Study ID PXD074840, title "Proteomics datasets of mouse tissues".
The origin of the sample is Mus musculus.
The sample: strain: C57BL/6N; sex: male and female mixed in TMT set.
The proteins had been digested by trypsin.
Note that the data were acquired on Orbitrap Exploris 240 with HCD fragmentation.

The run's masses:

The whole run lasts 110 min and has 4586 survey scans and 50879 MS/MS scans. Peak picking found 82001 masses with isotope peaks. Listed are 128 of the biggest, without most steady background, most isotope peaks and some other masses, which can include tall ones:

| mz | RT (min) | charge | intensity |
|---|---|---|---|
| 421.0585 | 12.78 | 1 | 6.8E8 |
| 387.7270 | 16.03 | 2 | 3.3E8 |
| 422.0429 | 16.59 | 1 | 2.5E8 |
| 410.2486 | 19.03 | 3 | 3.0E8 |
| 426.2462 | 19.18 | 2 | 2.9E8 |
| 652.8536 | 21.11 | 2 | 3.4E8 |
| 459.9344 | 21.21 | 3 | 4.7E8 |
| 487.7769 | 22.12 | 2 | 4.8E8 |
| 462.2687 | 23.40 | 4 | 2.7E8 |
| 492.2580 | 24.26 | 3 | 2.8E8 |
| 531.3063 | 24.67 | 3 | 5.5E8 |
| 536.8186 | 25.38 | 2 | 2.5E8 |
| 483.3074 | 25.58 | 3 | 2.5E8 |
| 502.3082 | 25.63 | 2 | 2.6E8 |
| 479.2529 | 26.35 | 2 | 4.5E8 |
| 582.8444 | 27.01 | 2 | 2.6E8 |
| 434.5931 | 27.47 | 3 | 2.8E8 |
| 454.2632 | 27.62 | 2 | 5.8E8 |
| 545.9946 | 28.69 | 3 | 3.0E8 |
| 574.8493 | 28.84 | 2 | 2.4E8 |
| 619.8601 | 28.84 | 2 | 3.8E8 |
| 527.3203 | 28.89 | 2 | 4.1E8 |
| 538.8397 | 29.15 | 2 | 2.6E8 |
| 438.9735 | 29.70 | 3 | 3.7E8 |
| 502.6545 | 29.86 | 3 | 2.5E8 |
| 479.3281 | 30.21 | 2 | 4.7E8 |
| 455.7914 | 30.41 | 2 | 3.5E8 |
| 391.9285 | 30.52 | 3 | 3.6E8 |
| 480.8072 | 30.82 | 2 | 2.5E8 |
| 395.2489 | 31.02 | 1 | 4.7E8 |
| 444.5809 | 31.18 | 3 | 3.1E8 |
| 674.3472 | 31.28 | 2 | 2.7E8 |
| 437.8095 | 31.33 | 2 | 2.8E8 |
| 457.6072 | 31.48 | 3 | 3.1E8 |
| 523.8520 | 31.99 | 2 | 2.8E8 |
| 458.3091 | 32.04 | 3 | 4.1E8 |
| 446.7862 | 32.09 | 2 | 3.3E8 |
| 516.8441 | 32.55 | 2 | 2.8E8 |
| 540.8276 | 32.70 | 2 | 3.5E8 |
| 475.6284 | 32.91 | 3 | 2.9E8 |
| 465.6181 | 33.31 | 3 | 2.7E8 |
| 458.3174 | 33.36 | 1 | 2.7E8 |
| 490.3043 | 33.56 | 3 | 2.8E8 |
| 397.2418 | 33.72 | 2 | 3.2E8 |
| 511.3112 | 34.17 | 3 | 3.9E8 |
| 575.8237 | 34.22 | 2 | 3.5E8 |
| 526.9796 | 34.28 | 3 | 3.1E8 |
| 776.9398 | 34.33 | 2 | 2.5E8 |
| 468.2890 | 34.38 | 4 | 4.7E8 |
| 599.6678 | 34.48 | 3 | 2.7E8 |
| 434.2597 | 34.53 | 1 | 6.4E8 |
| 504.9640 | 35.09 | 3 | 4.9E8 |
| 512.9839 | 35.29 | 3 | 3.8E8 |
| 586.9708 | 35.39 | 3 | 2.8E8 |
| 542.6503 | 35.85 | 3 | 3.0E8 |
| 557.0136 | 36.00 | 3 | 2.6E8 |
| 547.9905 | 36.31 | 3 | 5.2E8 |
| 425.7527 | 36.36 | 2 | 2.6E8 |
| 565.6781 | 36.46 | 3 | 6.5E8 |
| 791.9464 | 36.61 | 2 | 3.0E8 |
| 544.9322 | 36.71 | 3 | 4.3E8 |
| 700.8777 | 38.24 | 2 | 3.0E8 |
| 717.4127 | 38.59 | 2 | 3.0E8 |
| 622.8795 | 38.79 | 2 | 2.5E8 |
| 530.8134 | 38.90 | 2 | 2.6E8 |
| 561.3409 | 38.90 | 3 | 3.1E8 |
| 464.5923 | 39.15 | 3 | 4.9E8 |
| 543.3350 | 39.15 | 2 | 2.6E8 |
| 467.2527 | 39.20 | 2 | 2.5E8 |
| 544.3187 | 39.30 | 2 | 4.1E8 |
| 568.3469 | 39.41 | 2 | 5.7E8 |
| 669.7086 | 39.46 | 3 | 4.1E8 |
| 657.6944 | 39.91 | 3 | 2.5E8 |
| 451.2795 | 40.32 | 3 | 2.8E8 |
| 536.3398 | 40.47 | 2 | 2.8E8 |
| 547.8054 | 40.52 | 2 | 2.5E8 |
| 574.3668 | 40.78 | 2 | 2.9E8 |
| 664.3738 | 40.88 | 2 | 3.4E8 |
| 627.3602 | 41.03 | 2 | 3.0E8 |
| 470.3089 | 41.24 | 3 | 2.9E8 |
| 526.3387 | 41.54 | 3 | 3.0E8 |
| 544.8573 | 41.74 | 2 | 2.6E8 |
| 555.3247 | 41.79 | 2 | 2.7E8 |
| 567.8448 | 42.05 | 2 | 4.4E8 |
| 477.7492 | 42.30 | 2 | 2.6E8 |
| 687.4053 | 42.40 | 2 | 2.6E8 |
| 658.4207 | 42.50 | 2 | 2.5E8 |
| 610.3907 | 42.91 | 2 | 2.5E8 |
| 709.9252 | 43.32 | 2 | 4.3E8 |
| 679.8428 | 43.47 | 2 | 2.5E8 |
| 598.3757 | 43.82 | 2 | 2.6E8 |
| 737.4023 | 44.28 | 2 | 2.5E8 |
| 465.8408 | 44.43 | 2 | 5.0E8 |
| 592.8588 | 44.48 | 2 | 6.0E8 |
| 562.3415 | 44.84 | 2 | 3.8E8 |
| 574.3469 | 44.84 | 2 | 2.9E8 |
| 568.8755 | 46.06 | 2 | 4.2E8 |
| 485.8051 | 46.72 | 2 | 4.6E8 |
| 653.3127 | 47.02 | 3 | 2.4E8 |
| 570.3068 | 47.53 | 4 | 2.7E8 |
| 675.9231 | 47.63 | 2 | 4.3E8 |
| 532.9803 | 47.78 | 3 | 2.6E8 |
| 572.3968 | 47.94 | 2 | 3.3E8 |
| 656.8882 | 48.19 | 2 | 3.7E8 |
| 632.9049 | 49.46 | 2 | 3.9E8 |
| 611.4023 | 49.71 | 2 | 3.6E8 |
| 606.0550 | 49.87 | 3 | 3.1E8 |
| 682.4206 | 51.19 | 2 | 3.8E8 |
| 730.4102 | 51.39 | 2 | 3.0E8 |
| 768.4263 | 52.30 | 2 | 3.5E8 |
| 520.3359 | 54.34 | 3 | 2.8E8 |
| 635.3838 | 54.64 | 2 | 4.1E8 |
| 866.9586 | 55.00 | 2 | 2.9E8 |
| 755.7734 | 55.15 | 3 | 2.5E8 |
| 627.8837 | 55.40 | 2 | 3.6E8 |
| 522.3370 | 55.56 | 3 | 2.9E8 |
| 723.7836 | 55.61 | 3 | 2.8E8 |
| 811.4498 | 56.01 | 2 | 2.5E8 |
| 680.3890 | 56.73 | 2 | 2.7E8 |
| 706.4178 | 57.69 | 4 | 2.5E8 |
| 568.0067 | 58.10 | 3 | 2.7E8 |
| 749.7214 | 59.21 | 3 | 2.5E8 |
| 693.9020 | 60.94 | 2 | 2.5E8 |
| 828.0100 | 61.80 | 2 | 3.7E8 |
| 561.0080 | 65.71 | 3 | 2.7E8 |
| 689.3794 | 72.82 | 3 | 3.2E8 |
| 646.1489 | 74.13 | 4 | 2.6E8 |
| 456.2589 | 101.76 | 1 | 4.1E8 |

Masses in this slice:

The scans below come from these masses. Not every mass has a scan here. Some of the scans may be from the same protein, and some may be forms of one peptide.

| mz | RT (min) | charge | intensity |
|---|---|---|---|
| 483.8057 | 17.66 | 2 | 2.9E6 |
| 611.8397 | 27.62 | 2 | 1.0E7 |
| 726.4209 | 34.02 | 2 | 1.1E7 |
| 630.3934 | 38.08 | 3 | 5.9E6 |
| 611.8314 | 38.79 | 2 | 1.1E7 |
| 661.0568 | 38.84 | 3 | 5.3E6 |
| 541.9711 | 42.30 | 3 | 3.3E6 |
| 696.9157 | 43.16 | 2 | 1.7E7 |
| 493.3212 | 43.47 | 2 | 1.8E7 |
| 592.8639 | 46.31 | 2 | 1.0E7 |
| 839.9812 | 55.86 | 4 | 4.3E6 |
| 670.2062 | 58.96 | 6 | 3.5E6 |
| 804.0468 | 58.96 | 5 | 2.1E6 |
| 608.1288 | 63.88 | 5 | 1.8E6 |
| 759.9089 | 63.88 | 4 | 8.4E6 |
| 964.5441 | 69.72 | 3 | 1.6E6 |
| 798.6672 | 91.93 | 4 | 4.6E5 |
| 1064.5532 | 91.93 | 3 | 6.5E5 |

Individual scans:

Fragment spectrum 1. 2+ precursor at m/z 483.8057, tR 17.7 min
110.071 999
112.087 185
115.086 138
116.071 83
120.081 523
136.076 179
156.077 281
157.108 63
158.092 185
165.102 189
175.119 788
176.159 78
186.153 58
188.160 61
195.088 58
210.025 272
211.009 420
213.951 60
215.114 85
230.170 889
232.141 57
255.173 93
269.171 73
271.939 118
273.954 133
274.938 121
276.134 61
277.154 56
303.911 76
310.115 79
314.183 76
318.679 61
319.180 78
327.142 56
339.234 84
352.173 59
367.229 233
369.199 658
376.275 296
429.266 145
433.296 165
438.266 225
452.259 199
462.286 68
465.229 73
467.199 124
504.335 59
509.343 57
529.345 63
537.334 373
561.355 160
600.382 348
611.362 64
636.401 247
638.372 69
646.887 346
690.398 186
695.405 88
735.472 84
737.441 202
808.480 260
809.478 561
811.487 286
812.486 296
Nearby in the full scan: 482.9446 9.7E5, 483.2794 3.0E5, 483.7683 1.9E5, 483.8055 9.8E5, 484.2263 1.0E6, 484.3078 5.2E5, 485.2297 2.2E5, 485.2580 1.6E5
Identified fragments: 110.071: imm(H); 230.170: cleaved tag; 175.119: y1; 537.334: b3; 600.382: y6; 636.401: b4; 367.229: b1; 438.266: b2; 112.087: imm(R-17); 158.092: y1-17; 215.114: y2-17; 339.234: a1; 735.472: b5; 314.183: y3-17; 529.345: y5; 157.108: y1-18; 232.141: y2; 509.343: a3
Proposed peptides:
1. [+229.1629]-HAVVVGR (firm, 99%)
From: C-1-tetrahydrofolate synthase, cytoplasmic (Mthfd1, Q922D8)

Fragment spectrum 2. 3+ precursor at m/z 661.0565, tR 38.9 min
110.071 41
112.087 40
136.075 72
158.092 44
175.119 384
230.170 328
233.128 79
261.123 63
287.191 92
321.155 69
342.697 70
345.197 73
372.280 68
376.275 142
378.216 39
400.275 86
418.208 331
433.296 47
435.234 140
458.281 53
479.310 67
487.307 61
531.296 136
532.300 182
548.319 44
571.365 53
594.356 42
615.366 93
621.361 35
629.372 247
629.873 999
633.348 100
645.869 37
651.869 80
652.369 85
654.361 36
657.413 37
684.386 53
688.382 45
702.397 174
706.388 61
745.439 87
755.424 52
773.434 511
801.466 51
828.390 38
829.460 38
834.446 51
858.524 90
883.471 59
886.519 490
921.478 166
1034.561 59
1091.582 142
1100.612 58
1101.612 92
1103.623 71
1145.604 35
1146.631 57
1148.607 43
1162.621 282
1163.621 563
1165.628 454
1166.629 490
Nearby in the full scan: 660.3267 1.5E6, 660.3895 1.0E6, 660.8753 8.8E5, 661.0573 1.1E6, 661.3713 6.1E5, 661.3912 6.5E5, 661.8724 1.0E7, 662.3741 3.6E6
Identified fragments: nothing assigned
Proposed peptides: none found
Several fragments fit a peptide of similar m/z: [+229.1629]-GLSQSALPYR (2+, m/z 660.88): 175.119: y1; 400.275: b2; 435.234: y3; 487.307: b3; 548.319: y4; 615.366: b4; 702.397: b5; 706.388: y6; 773.434: b6; 834.446: y7; 886.519: b7; 921.478: y8; 1034.561: y9; 1146.631: b9

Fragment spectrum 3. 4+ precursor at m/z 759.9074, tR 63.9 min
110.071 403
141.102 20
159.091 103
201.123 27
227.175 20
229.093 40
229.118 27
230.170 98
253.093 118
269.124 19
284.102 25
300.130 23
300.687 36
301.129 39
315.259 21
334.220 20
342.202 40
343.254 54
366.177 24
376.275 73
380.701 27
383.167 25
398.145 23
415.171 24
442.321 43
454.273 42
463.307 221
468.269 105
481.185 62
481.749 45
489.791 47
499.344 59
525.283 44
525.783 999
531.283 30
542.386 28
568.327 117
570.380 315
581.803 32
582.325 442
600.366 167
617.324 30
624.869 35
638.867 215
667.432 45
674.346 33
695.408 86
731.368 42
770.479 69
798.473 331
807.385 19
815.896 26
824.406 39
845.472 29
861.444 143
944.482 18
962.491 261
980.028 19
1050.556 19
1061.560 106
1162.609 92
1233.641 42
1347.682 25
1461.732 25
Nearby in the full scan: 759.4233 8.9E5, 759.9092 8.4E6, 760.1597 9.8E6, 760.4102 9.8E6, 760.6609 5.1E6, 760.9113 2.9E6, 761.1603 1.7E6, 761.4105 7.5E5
Identified fragments: 525.783: b8^2+; 582.325: b9^2+; 110.071: imm(H); 798.473: b6; 570.380: b4; 962.491: y6; 463.307: y2; 638.867: b10^2+; 600.366: y3; 861.444: y5; 253.093: internal-HD; 1061.560: y7; 468.269: b7^2+; 159.091: imm(W); 230.170: cleaved tag; 1162.609: y8; 695.408: b11^2+; 376.275: y1; 770.479: a6; 481.185: internal-PMHD; 499.344: b3; 343.254: b1; 481.749: y6^2+; 667.432: b5; 442.321: b2; 731.368: y11^2+; 1233.641: y9; 229.093: internal-NN; 342.202: internal-DLL; 301.129: internal-WN; 824.406: y12^2+; 300.687: y3^2+; 674.346: y10^2+; 581.803: y8^2+; 617.324: y9^2+; 531.283: y7^2+; 845.472: b13^2+; 542.386: a4; 201.123: internal-TV; 380.701: y4^2+; 229.118: internal-DL; 815.896: y12-17^2+; 1347.682: y10; 1461.732: y11; 366.177: internal-HDL; 415.171: internal-WNN; 300.130: internal-NNA; 315.259: a1; 227.175: internal-LL; 1050.556: b8; 980.028: b16-17^2+; 944.482: y6-18
Proposed peptides:
1. [+229.1629]-IVGAPMHDLLLWNNATVTTC[+57.0215]HSK[+229.1629] (firm, 99%)
From: C-1-tetrahydrofolate synthase, cytoplasmic (Mthfd1, Q922D8)

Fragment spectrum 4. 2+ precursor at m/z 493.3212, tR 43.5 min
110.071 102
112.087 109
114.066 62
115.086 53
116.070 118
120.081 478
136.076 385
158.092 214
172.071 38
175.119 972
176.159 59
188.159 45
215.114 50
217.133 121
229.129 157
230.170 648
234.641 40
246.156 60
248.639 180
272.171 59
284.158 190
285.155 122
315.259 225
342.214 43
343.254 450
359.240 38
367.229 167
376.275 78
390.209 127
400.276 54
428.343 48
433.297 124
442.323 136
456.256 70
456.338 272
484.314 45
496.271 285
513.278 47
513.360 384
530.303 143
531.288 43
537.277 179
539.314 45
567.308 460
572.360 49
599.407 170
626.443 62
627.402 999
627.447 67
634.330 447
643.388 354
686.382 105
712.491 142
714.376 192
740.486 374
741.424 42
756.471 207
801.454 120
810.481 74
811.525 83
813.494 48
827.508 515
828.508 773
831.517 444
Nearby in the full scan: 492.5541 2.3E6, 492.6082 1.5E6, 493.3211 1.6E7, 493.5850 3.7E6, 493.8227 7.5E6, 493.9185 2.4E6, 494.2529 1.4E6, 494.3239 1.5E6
Identified fragments: 627.402: b4; 175.119: y1; 230.170: cleaved tag; 343.254: b1; 513.360: b3; 740.486: b5; 643.388: y6; 456.338: b2; 315.259: a1; 158.092: y1-17; 599.407: a4; 229.129: y2-17; 530.303: y5; 712.491: a5; 285.155: internal-IGN; 112.087: imm(R-17); 811.525: b6; 456.256: y4-17; 246.156: y2; 428.343: a2; 513.278: y5-17; 484.314: prec-18^2+; 342.214: y3-17; 359.240: y3
Proposed peptides:
1. [+229.1629]-LIGNLAR (good, 95%)
From: C-1-tetrahydrofolate synthase, cytoplasmic (Mthfd1, Q922D8)
Likely also present: [+229.1629]-HEAFMPFSAGR (3+, m/z 493.58): 390.209: y4; 496.271: b2; 537.277: y5; 567.308: b3; 634.330: y6; 714.376: b4

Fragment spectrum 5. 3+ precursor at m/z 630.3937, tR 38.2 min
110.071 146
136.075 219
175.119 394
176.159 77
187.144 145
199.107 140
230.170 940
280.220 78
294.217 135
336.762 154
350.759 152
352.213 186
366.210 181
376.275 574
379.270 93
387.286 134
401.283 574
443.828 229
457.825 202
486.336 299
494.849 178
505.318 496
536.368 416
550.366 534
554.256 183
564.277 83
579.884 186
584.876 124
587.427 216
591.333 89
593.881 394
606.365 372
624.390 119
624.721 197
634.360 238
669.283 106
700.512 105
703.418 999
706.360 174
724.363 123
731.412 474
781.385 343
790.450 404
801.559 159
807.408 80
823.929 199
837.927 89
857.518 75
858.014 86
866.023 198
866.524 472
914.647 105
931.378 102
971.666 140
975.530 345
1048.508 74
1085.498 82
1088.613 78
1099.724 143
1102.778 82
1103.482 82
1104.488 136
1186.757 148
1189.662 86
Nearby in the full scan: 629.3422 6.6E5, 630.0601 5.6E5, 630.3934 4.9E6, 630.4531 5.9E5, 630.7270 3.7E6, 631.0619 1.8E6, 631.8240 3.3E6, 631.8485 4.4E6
Identified fragments: 703.418: y4; 230.170: cleaved tag; 376.275: y1; 401.283: b3^2+; 550.366: b6^2+; 505.318: y2; 790.450: y5; 593.881: b7^2+; 606.365: y3; 975.530: y7; 486.336: b5^2+; 587.427: b1; 457.825: b4^2+; 624.721: prec-17^3+; 352.213: y4^2+; 801.559: b3; 350.759: b2^2+; 1186.757: b7; 1099.724: b6; 199.107: internal-PT; 971.666: b5; 294.217: b1^2+; 584.876: b7-18^2+; 624.390: prec-18^3+; 914.647: b4; 700.512: b2; 1189.662: y9; 1088.613: y8
Proposed peptides:
1. [+229.1629]-K[+229.1629]ITIGQSPTEK[+229.1629] (firm, 99%)
From: C-1-tetrahydrofolate synthase, cytoplasmic (Mthfd1, Q922D8)

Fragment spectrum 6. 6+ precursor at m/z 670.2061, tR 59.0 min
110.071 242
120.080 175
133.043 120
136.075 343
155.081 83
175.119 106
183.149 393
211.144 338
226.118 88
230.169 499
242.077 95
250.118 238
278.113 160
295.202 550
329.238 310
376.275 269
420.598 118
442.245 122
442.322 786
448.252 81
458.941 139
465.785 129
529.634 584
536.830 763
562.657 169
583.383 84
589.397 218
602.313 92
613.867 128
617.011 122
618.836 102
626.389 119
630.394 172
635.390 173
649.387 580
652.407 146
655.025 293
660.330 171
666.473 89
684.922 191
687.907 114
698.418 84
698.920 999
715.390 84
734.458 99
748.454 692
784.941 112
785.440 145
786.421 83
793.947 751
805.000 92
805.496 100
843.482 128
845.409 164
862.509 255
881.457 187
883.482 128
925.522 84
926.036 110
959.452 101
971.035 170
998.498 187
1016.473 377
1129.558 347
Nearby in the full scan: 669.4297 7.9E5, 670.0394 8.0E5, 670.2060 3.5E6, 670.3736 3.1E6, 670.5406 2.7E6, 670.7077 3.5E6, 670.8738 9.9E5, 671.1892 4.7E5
Identified fragments: 698.920: b9^2+; 536.830: b5^2+; 793.947: y10^2+; 748.454: b10^2+; 529.634: y10^3+; 649.387: b8^2+; 295.202: y3^2+; 230.169: cleaved tag; 136.075: imm(Y); 655.025: y13^3+; 376.275: y1; 862.509: b12^2+; 250.118: internal-NY-28; 589.397: y3; 630.394: y7^2+; 971.035: b14^2+; 562.657: y11^3+; 278.113: internal-NY; 785.440: y10-17^2+; 458.941: y8^3+; 843.482: y11^2+; 613.867: b7^2+; 617.011: y12^3+; 133.043: imm(C(cam)); 420.598: y7^3+; 687.907: y8^2+; 784.941: y10-18^2+; 805.496: b11^2+ M+1; 602.313: b3; 805.000: b11^2+; 226.118: internal-PGA; 715.390: b4; 155.081: internal-PG; 786.421: internal-PDDTK[+229.1629]
Proposed peptides:
1. [+229.1629]-GEWIK[+229.1629]PGAVVIDC[+57.0215]GINYVPDDTK[+229.1629]PN[+0.9840]GRK[+229.1629] (firm, 98%)
From: C-1-tetrahydrofolate synthase, cytoplasmic (Mthfd1, Q922D8)

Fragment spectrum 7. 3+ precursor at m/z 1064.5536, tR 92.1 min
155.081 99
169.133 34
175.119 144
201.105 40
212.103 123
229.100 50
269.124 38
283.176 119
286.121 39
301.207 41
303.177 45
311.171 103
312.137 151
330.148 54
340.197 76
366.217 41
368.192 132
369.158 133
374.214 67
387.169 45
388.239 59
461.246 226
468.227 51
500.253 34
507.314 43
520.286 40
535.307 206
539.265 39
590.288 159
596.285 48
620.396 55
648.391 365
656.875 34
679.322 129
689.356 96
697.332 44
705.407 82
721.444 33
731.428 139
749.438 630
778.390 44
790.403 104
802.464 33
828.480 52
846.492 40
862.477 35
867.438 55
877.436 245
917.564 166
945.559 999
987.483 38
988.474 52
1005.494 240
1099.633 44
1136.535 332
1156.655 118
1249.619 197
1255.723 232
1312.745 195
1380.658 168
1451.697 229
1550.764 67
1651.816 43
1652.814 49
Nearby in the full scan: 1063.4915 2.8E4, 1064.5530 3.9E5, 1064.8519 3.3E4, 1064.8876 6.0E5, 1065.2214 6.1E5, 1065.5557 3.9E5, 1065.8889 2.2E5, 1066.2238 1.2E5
Identified fragments: 945.559: b7; 749.438: b5; 648.391: b4; 1136.535: y10; 877.436: y8; 1005.494: y9; 1255.723: b11; 1451.697: y13; 461.246: y4; 535.307: b3; 1249.619: y11; 1312.745: b12; 1380.658: y12; 917.564: a7; 590.288: y5; 312.137: internal-PMT-18; 175.119: y1; 731.428: b5-18; 368.192: internal-PGGVG; 212.103: internal-PGG; 1156.655: b10; 790.403: y7; 311.171: internal-VPGG; 155.081: internal-PG; 689.356: y6; 1550.764: y14; 374.214: y3; 388.239: b2; 620.396: a4; 330.148: internal-PMT; 828.480: b6-18; 988.474: y9-17; 229.100: internal-PM; 1652.814: y15 M+1; 303.177: y2; 387.169: internal-GPMT; 1099.633: b9; 507.314: a3; 1651.816: y15; 301.207: b1; 846.492: b6; 201.105: internal-PM-28; 286.121: internal-GPM; 987.483: y9-18; 500.253: internal-PMTVA; 721.444: a5
Proposed peptides:
1. [+229.1629]-ASFITPVPGGVGPMTVAMLMQSTVESAQR (firm, 99%)
From: C-1-tetrahydrofolate synthase, cytoplasmic (Mthfd1, Q922D8)

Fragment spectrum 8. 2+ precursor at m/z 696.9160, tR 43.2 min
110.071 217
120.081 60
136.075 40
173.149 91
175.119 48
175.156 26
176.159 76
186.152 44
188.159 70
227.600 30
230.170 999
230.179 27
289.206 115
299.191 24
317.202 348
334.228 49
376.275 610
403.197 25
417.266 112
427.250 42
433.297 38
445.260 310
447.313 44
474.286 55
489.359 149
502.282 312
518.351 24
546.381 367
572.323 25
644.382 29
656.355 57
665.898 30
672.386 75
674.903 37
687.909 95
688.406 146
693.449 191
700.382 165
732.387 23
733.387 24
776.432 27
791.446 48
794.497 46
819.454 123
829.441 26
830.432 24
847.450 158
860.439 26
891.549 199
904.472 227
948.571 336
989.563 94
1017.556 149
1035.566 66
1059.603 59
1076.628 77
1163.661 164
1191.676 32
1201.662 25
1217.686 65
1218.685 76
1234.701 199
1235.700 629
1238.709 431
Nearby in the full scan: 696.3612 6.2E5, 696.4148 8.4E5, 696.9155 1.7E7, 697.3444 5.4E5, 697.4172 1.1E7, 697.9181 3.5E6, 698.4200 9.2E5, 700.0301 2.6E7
Identified fragments: 230.170: cleaved tag; 376.275: y1; 546.381: y3; 317.202: b1; 948.571: y7; 502.282: b3; 445.260: b2; 904.472: b7; 891.549: y6; 693.449: y4; 700.382: b5; 847.450: b6; 489.359: y2; 1017.556: b8; 688.406: prec-17^2+; 819.454: a6; 289.206: a1; 417.266: a2; 687.909: prec-18^2+; 989.563: a8; 1076.628: y8; 672.386: a5; 120.081: imm(F); 1059.603: y8-17; 474.286: a3; 794.497: y5; 427.250: b2-18; 829.441: b6-18; 403.197: internal-GPTF; 830.432: b6-17
Proposed peptides:
1. [+229.1629]-SQGPTFGIK[+229.1629] (firm, 99%)
From: C-1-tetrahydrofolate synthase, cytoplasmic (Mthfd1, Q922D8)

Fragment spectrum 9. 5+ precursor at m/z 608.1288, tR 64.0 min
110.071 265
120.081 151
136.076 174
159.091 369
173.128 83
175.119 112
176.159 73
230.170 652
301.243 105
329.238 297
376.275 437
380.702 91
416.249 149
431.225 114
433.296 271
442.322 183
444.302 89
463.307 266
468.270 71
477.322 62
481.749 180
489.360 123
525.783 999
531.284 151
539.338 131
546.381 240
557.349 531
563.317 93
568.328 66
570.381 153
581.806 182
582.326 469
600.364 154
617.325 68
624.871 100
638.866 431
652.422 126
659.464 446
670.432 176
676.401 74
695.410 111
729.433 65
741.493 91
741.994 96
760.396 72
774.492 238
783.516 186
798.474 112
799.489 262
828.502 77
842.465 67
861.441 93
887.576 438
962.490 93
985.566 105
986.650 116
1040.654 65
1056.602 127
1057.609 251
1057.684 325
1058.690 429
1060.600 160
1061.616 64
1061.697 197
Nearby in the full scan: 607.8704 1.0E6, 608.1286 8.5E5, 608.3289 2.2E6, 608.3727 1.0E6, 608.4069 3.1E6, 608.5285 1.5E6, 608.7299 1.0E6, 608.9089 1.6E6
Same neutral mass as scan 3, at another charge and at about the same time. Shared peaks include that scan's y3, y4^2+, y5, y6, y6^2+, y7^2+, y8^2+ and y9^2+.
Identified fragments: 525.783: b8^2+; 230.170: cleaved tag; 582.326: b9^2+; 376.275: y1; 638.866: b10^2+; 159.091: imm(W); 463.307: y2; 110.071: imm(H); 442.322: b2; 581.806: y8^2+; 481.749: y6^2+; 600.364: y3; 570.381: b4; 531.284: y7^2+; 431.225: y5^2+; 798.474: b6; 695.410: b11^2+; 861.441: y5; 962.490: y6; 380.702: y4^2+; 760.396: y4; 468.270: b7^2+; 617.325: y9^2+
Proposed peptides:
1. [+229.1629]-IVGAPMHDLLLWNNATVTTC[+57.0215]HSK[+229.1629] (firm, 98%)
From: C-1-tetrahydrofolate synthase, cytoplasmic (Mthfd1, Q922D8)
Likely also present: [+229.1629]-VLDILGK[+229.1629] (2+, m/z 608.41): 433.296: y2; 546.381: y3; 557.349: b3; 659.464: y4; 670.432: b4; 774.492: y5; 783.516: b5; 887.576: y6

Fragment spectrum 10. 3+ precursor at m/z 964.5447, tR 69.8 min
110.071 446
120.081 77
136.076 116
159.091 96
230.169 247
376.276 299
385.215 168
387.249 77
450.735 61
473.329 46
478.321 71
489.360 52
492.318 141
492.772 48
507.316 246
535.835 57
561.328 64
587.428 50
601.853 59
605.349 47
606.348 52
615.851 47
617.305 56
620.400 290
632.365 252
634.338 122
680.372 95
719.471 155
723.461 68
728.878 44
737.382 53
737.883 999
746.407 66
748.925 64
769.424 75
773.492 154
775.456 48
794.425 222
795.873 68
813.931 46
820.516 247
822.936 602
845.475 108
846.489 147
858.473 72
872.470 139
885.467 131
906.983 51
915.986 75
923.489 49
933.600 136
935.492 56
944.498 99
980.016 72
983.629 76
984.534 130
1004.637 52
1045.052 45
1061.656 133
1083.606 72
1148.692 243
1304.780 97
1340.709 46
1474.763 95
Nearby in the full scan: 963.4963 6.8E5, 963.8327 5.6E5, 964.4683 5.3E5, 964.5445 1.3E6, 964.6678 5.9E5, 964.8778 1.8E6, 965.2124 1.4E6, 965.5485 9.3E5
Identified fragments: 737.883: b9^2+; 822.936: b11^2+; 376.276: y1; 620.400: y3; 820.516: y5; 230.169: cleaved tag; 507.316: y2; 1148.692: y9; 794.425: b10^2+; 719.471: y4; 773.492: b3; 492.318: b5^2+; 872.470: b12^2+; 933.600: y6; 1061.656: y8; 944.498: b14^2+; 1304.780: y11; 1474.763: b9; 680.372: b8^2+; 387.249: b3^2+; 983.629: b5; 915.986: b13^2+; 980.016: b15^2+; 535.835: b6^2+; 935.492: b14-18^2+; 1004.637: y7; 906.983: b13-18^2+; 587.428: b1; 615.851: b7^2+; 813.931: b11-18^2+; 728.878: b9-18^2+
Proposed peptides:
1. [+229.1629]-K[+229.1629]GEPISC[+57.0215]EDLGVSGALTVLMK[+229.1629] (firm, 99%)
From: C-1-tetrahydrofolate synthase, cytoplasmic (Mthfd1, Q922D8)

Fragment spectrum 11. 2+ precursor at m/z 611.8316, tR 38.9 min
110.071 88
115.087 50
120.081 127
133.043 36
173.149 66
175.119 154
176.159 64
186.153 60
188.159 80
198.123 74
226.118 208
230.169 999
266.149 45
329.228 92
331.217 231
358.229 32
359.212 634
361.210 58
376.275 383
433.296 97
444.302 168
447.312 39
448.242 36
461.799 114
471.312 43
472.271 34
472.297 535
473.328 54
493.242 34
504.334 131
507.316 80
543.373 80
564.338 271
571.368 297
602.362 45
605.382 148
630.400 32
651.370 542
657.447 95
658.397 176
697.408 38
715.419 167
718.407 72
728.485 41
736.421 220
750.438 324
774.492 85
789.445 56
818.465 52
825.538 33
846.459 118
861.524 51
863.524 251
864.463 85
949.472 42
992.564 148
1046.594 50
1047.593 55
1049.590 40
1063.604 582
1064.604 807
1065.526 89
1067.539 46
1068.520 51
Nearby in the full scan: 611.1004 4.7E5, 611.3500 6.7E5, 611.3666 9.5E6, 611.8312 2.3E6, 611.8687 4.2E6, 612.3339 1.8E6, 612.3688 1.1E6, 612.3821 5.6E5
Identified fragments: 230.169: cleaved tag; 175.119: y1; 120.081: imm(F); 718.407: b4; 789.445: b5; 949.472: b6; 133.043: imm(C(cam)); 472.271: b2; 358.229: b1
Proposed peptides:
1. [+229.1629]-QNVFAC[+57.0215]VR (good, 90%)
From: C-1-tetrahydrofolate synthase, cytoplasmic (Mthfd1, Q922D8)

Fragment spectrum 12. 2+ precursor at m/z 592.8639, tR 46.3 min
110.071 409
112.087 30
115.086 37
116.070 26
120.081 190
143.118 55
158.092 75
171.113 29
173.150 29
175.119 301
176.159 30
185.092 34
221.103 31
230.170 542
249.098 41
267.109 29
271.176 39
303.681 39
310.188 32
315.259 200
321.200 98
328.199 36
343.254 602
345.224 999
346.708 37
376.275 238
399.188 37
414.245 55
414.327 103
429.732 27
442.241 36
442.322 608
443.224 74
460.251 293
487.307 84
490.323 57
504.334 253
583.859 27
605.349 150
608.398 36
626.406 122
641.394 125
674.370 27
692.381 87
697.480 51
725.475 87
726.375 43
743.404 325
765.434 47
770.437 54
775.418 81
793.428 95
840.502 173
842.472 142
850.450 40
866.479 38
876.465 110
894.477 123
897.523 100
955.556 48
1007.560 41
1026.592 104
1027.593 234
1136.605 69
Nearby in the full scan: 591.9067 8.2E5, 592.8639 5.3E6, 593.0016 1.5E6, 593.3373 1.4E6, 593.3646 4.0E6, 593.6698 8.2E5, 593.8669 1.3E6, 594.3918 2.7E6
Identified fragments: 345.224: y3; 442.322: b2; 343.254: b1; 230.170: cleaved tag; 743.404: y7; 175.119: y1; 460.251: y4; 315.259: a1; 840.502: b6; 842.472: y8; 626.406: b4; 414.327: a2; 897.523: b7; 725.475: b5; 158.092: y1-17; 443.224: y4-17; 143.118: internal-GI-28; 697.480: a5; 726.375: y7-17; 271.176: y2-17; 399.188: internal-PSVN[+0.9840]; 328.199: y3-17; 608.398: b4-18; 442.241: y4-18; 185.092: internal-PS; 112.087: imm(R-17); 171.113: internal-GI; 583.859: prec-18^2+
Proposed peptides:
1. [+229.1629]-LVPSVN[+0.9840]GIR (firm, 99%)
From: C-1-tetrahydrofolate synthase, cytoplasmic (Mthfd1, Q922D8)

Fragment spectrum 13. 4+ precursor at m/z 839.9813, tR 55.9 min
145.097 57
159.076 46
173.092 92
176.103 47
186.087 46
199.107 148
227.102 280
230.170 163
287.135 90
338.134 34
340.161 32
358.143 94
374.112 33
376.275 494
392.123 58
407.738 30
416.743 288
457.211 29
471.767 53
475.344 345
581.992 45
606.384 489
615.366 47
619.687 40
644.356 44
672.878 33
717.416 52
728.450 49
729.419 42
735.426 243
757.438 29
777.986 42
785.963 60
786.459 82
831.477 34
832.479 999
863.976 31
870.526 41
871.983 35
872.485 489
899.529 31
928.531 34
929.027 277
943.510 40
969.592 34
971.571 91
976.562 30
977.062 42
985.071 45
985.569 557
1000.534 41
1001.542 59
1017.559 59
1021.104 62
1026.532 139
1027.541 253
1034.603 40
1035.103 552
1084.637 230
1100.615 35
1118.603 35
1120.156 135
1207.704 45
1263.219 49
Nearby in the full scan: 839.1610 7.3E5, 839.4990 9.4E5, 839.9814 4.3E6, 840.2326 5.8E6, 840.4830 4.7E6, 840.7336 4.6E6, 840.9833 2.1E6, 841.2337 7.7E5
Identified fragments: 832.479: y5; 985.569: b14^2+; 1035.103: b15^2+; 376.275: y1; 606.384: y3; 872.485: b12^2+; 475.344: y2; 416.743: y5^2+; 227.102: internal-PE; 929.027: b13^2+; 735.426: y4; 1084.637: b16^2+; 230.170: cleaved tag; 199.107: internal-PE-28; 1120.156: b17^2+; 358.143: internal-PEM; 173.092: b2; 287.135: b3; 786.459: b10^2+; 1001.542: b7; 1017.559: y7; 145.097: a2; 471.767: y6-18^2+; 717.416: y4-18; 1263.219: b20^2+; 186.087: internal-AN; 159.076: internal-TG; 581.992: b12^3+; 644.356: internal-NK[+229.1629]GD; 977.062: b14-17^2+; 1000.534: y7-17; 943.510: y6-17; 619.687: b13^3+; 1118.603: y8; 1100.615: b8; 863.976: b12-17^2+; 976.562: b14-18^2+; 407.738: y5-18^2+; 457.211: internal-PEMV
Proposed peptides:
1. TANLDK[+229.1629]EVNK[+229.1629]GDILVVATGQPEMVK[+229.1629] (firm, 99%)
From: C-1-tetrahydrofolate synthase, cytoplasmic (Mthfd1, Q922D8)

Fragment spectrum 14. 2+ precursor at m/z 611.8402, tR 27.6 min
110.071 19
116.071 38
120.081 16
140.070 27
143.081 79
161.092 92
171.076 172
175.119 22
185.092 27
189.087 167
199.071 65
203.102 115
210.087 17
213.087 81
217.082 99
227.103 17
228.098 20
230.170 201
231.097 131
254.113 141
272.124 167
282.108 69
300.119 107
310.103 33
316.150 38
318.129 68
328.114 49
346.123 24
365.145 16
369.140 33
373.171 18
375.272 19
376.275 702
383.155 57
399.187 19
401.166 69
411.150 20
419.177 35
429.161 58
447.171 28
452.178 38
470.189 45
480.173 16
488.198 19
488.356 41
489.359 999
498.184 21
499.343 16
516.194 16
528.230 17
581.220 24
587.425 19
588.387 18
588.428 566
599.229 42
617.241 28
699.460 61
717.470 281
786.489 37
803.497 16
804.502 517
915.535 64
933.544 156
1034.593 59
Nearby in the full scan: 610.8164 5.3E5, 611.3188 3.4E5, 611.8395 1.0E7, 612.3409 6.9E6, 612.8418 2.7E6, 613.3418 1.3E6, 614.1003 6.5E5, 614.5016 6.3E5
Identified fragments: 489.359: y2; 376.275: y1; 588.428: y3; 804.502: y5; 717.470: y4; 230.170: cleaved tag; 171.076: b2-18; 189.087: b2; 272.124: b3-18; 933.544: y6; 231.097: internal-TE; 203.102: internal-TE-28; 300.119: internal-STE-18; 217.082: internal-ES; 161.092: a2; 213.087: internal-TE-18; 401.166: b4-18; 318.129: internal-STE; 199.071: internal-ES-18; 915.535: y6-18; 699.460: y4-18; 1034.593: y7; 328.114: internal-ESE-18; 316.150: internal-SEV; 786.489: y5-18; 419.177: b4; 617.241: b6-18; 447.171: internal-TESE; 346.123: internal-ESE; 488.198: b5-18
Proposed peptides:
1. TSTESEVLK[+229.1629] (firm, 99%)
From: C-1-tetrahydrofolate synthase, cytoplasmic (Mthfd1, Q922D8)

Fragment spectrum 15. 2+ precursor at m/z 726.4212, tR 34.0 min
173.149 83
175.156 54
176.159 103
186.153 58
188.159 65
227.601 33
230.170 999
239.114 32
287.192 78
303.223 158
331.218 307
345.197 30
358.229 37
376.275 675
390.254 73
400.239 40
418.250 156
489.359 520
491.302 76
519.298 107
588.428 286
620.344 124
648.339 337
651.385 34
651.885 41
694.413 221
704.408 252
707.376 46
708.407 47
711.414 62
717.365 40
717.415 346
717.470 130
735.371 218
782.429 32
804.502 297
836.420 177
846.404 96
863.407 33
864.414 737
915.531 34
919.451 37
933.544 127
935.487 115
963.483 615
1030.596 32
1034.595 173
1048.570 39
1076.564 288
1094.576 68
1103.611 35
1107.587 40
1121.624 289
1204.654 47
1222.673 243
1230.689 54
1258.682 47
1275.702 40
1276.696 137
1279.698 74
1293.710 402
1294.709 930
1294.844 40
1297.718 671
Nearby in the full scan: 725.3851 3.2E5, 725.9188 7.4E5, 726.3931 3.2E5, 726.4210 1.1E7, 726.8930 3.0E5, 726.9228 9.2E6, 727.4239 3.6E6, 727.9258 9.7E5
Against scan 14, the neutral mass is about 229.16 Da heavier. The peaks in common include that scan's y1, y2, y3, y4, y5, y6 and y7. Shifted by that mass: that scan's b2 to 418.250, b4 to 648.339.
Identified fragments: 230.170: cleaved tag; 864.414: b6; 376.275: y1; 963.483: b7; 489.359: y2; 717.415: prec-18^2+; 648.339: b4; 331.218: b1; 804.502: y5; 1121.624: y8; 1076.564: b8; 588.428: y3; 735.371: b5; 836.420: a6; 1034.595: y7; 303.223: a1; 418.250: b2; 717.470: y4; 933.544: y6; 620.344: a4; 935.487: a7; 519.298: b3; 846.404: b6-18; 491.302: a3; 390.254: a2; 707.376: a5; 400.239: b2-18; 717.365: b5-18; 1048.570: a8; 1103.611: y8-18; 915.531: y6-18
Proposed peptides:
1. [+229.1629]-TSTESEVLK[+229.1629] (firm, 99%)
From: C-1-tetrahydrofolate synthase, cytoplasmic (Mthfd1, Q922D8)

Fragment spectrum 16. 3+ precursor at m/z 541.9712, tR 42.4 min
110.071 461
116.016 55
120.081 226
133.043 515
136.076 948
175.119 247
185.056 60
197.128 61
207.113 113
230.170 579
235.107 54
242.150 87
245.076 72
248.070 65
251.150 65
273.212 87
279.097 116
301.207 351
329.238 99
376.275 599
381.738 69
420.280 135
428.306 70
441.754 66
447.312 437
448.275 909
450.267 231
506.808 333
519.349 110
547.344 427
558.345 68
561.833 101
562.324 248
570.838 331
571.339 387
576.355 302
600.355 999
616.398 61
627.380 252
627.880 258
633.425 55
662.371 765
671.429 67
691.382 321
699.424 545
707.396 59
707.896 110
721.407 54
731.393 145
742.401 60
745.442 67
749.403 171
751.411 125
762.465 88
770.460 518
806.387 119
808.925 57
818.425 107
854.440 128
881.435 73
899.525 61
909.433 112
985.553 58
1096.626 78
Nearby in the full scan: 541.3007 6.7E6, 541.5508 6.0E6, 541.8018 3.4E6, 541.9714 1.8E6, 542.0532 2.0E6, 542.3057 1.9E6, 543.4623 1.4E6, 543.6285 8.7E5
Identified fragments: 600.355: b4; 136.076: imm(Y); 376.275: y1; 230.170: cleaved tag; 699.424: b5; 770.460: b6; 447.312: y2; 691.382: y4; 576.355: y3; 854.440: y5; 329.238: b1; 428.306: b2; 558.345: y3-18; 671.429: a5
Proposed peptides:
1. [+229.1629]-VVGDVAYDEAK[+229.1629] (firm, 99%)
From: C-1-tetrahydrofolate synthase, cytoplasmic (Mthfd1, Q922D8)
Likely also present: [+229.1629]-AFVDSC[+57.0215]LQLHETK[+229.1629]R (4+, m/z 541.30): 175.119: y1; 448.275: b2; 547.344: b3; 633.425: y3; 662.371: b4; 749.403: b5; 762.465: y4; 899.525: y5; 909.433: b6

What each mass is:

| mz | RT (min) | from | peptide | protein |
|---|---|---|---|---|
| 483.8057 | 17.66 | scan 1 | [+229.1629]-HAVVVGR | Mthfd1 |
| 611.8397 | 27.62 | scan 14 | TSTESEVLK[+229.1629] | Mthfd1 |
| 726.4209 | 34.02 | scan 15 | [+229.1629]-TSTESEVLK[+229.1629] | Mthfd1 |
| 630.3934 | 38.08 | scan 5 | [+229.1629]-K[+229.1629]ITIGQSPTEK[+229.1629] | Mthfd1 |
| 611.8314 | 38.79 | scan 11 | [+229.1629]-QNVFAC[+57.0215]VR | Mthfd1 |
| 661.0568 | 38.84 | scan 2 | unlabelled | - |
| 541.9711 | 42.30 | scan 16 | [+229.1629]-VVGDVAYDEAK[+229.1629] | Mthfd1 |
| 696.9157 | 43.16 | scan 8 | [+229.1629]-SQGPTFGIK[+229.1629] | Mthfd1 |
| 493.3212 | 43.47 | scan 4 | [+229.1629]-LIGNLAR | Mthfd1 |
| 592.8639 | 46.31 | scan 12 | [+229.1629]-LVPSVN[+0.9840]GIR | Mthfd1 |
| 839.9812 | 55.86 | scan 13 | TANLDK[+229.1629]EVNK[+229.1629]GDILVVATGQPEMVK[+229.1629] | Mthfd1 |
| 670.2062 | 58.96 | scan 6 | [+229.1629]-GEWIK[+229.1629]PGAVVIDC[+57.0215]GINYVPDDTK[+229.1629]PN[+0.9840]GRK[+229.1629] | Mthfd1 |
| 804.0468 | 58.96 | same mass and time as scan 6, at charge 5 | [+229.1629]-GEWIK[+229.1629]PGAVVIDC[+57.0215]GINYVPDDTK[+229.1629]PN[+0.9840]GRK[+229.1629] | Mthfd1 |
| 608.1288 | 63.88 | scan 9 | [+229.1629]-IVGAPMHDLLLWNNATVTTC[+57.0215]HSK[+229.1629] | Mthfd1 |
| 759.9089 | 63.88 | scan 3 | [+229.1629]-IVGAPMHDLLLWNNATVTTC[+57.0215]HSK[+229.1629] | Mthfd1 |
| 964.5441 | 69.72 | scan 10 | [+229.1629]-K[+229.1629]GEPISC[+57.0215]EDLGVSGALTVLMK[+229.1629] | Mthfd1 |
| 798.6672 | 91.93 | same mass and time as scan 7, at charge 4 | [+229.1629]-ASFITPVPGGVGPMTVAMLMQSTVESAQR | Mthfd1 |
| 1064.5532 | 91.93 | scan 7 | [+229.1629]-ASFITPVPGGVGPMTVAMLMQSTVESAQR | Mthfd1 |

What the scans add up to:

- Scans 1, 3, 4, 5, 6, 7, 8, 9, 10, 11, 12, 13, 14, 15 and 16: 13 peptides of C-1-tetrahydrofolate synthase, cytoplasmic (Mthfd1, Q922D8). These scans cover residues 75-83, 167-173, 176-262, 265-293, 330-336, 403-410, 413-421, 479-487, 543-553 and 596-616 of its 935 residues.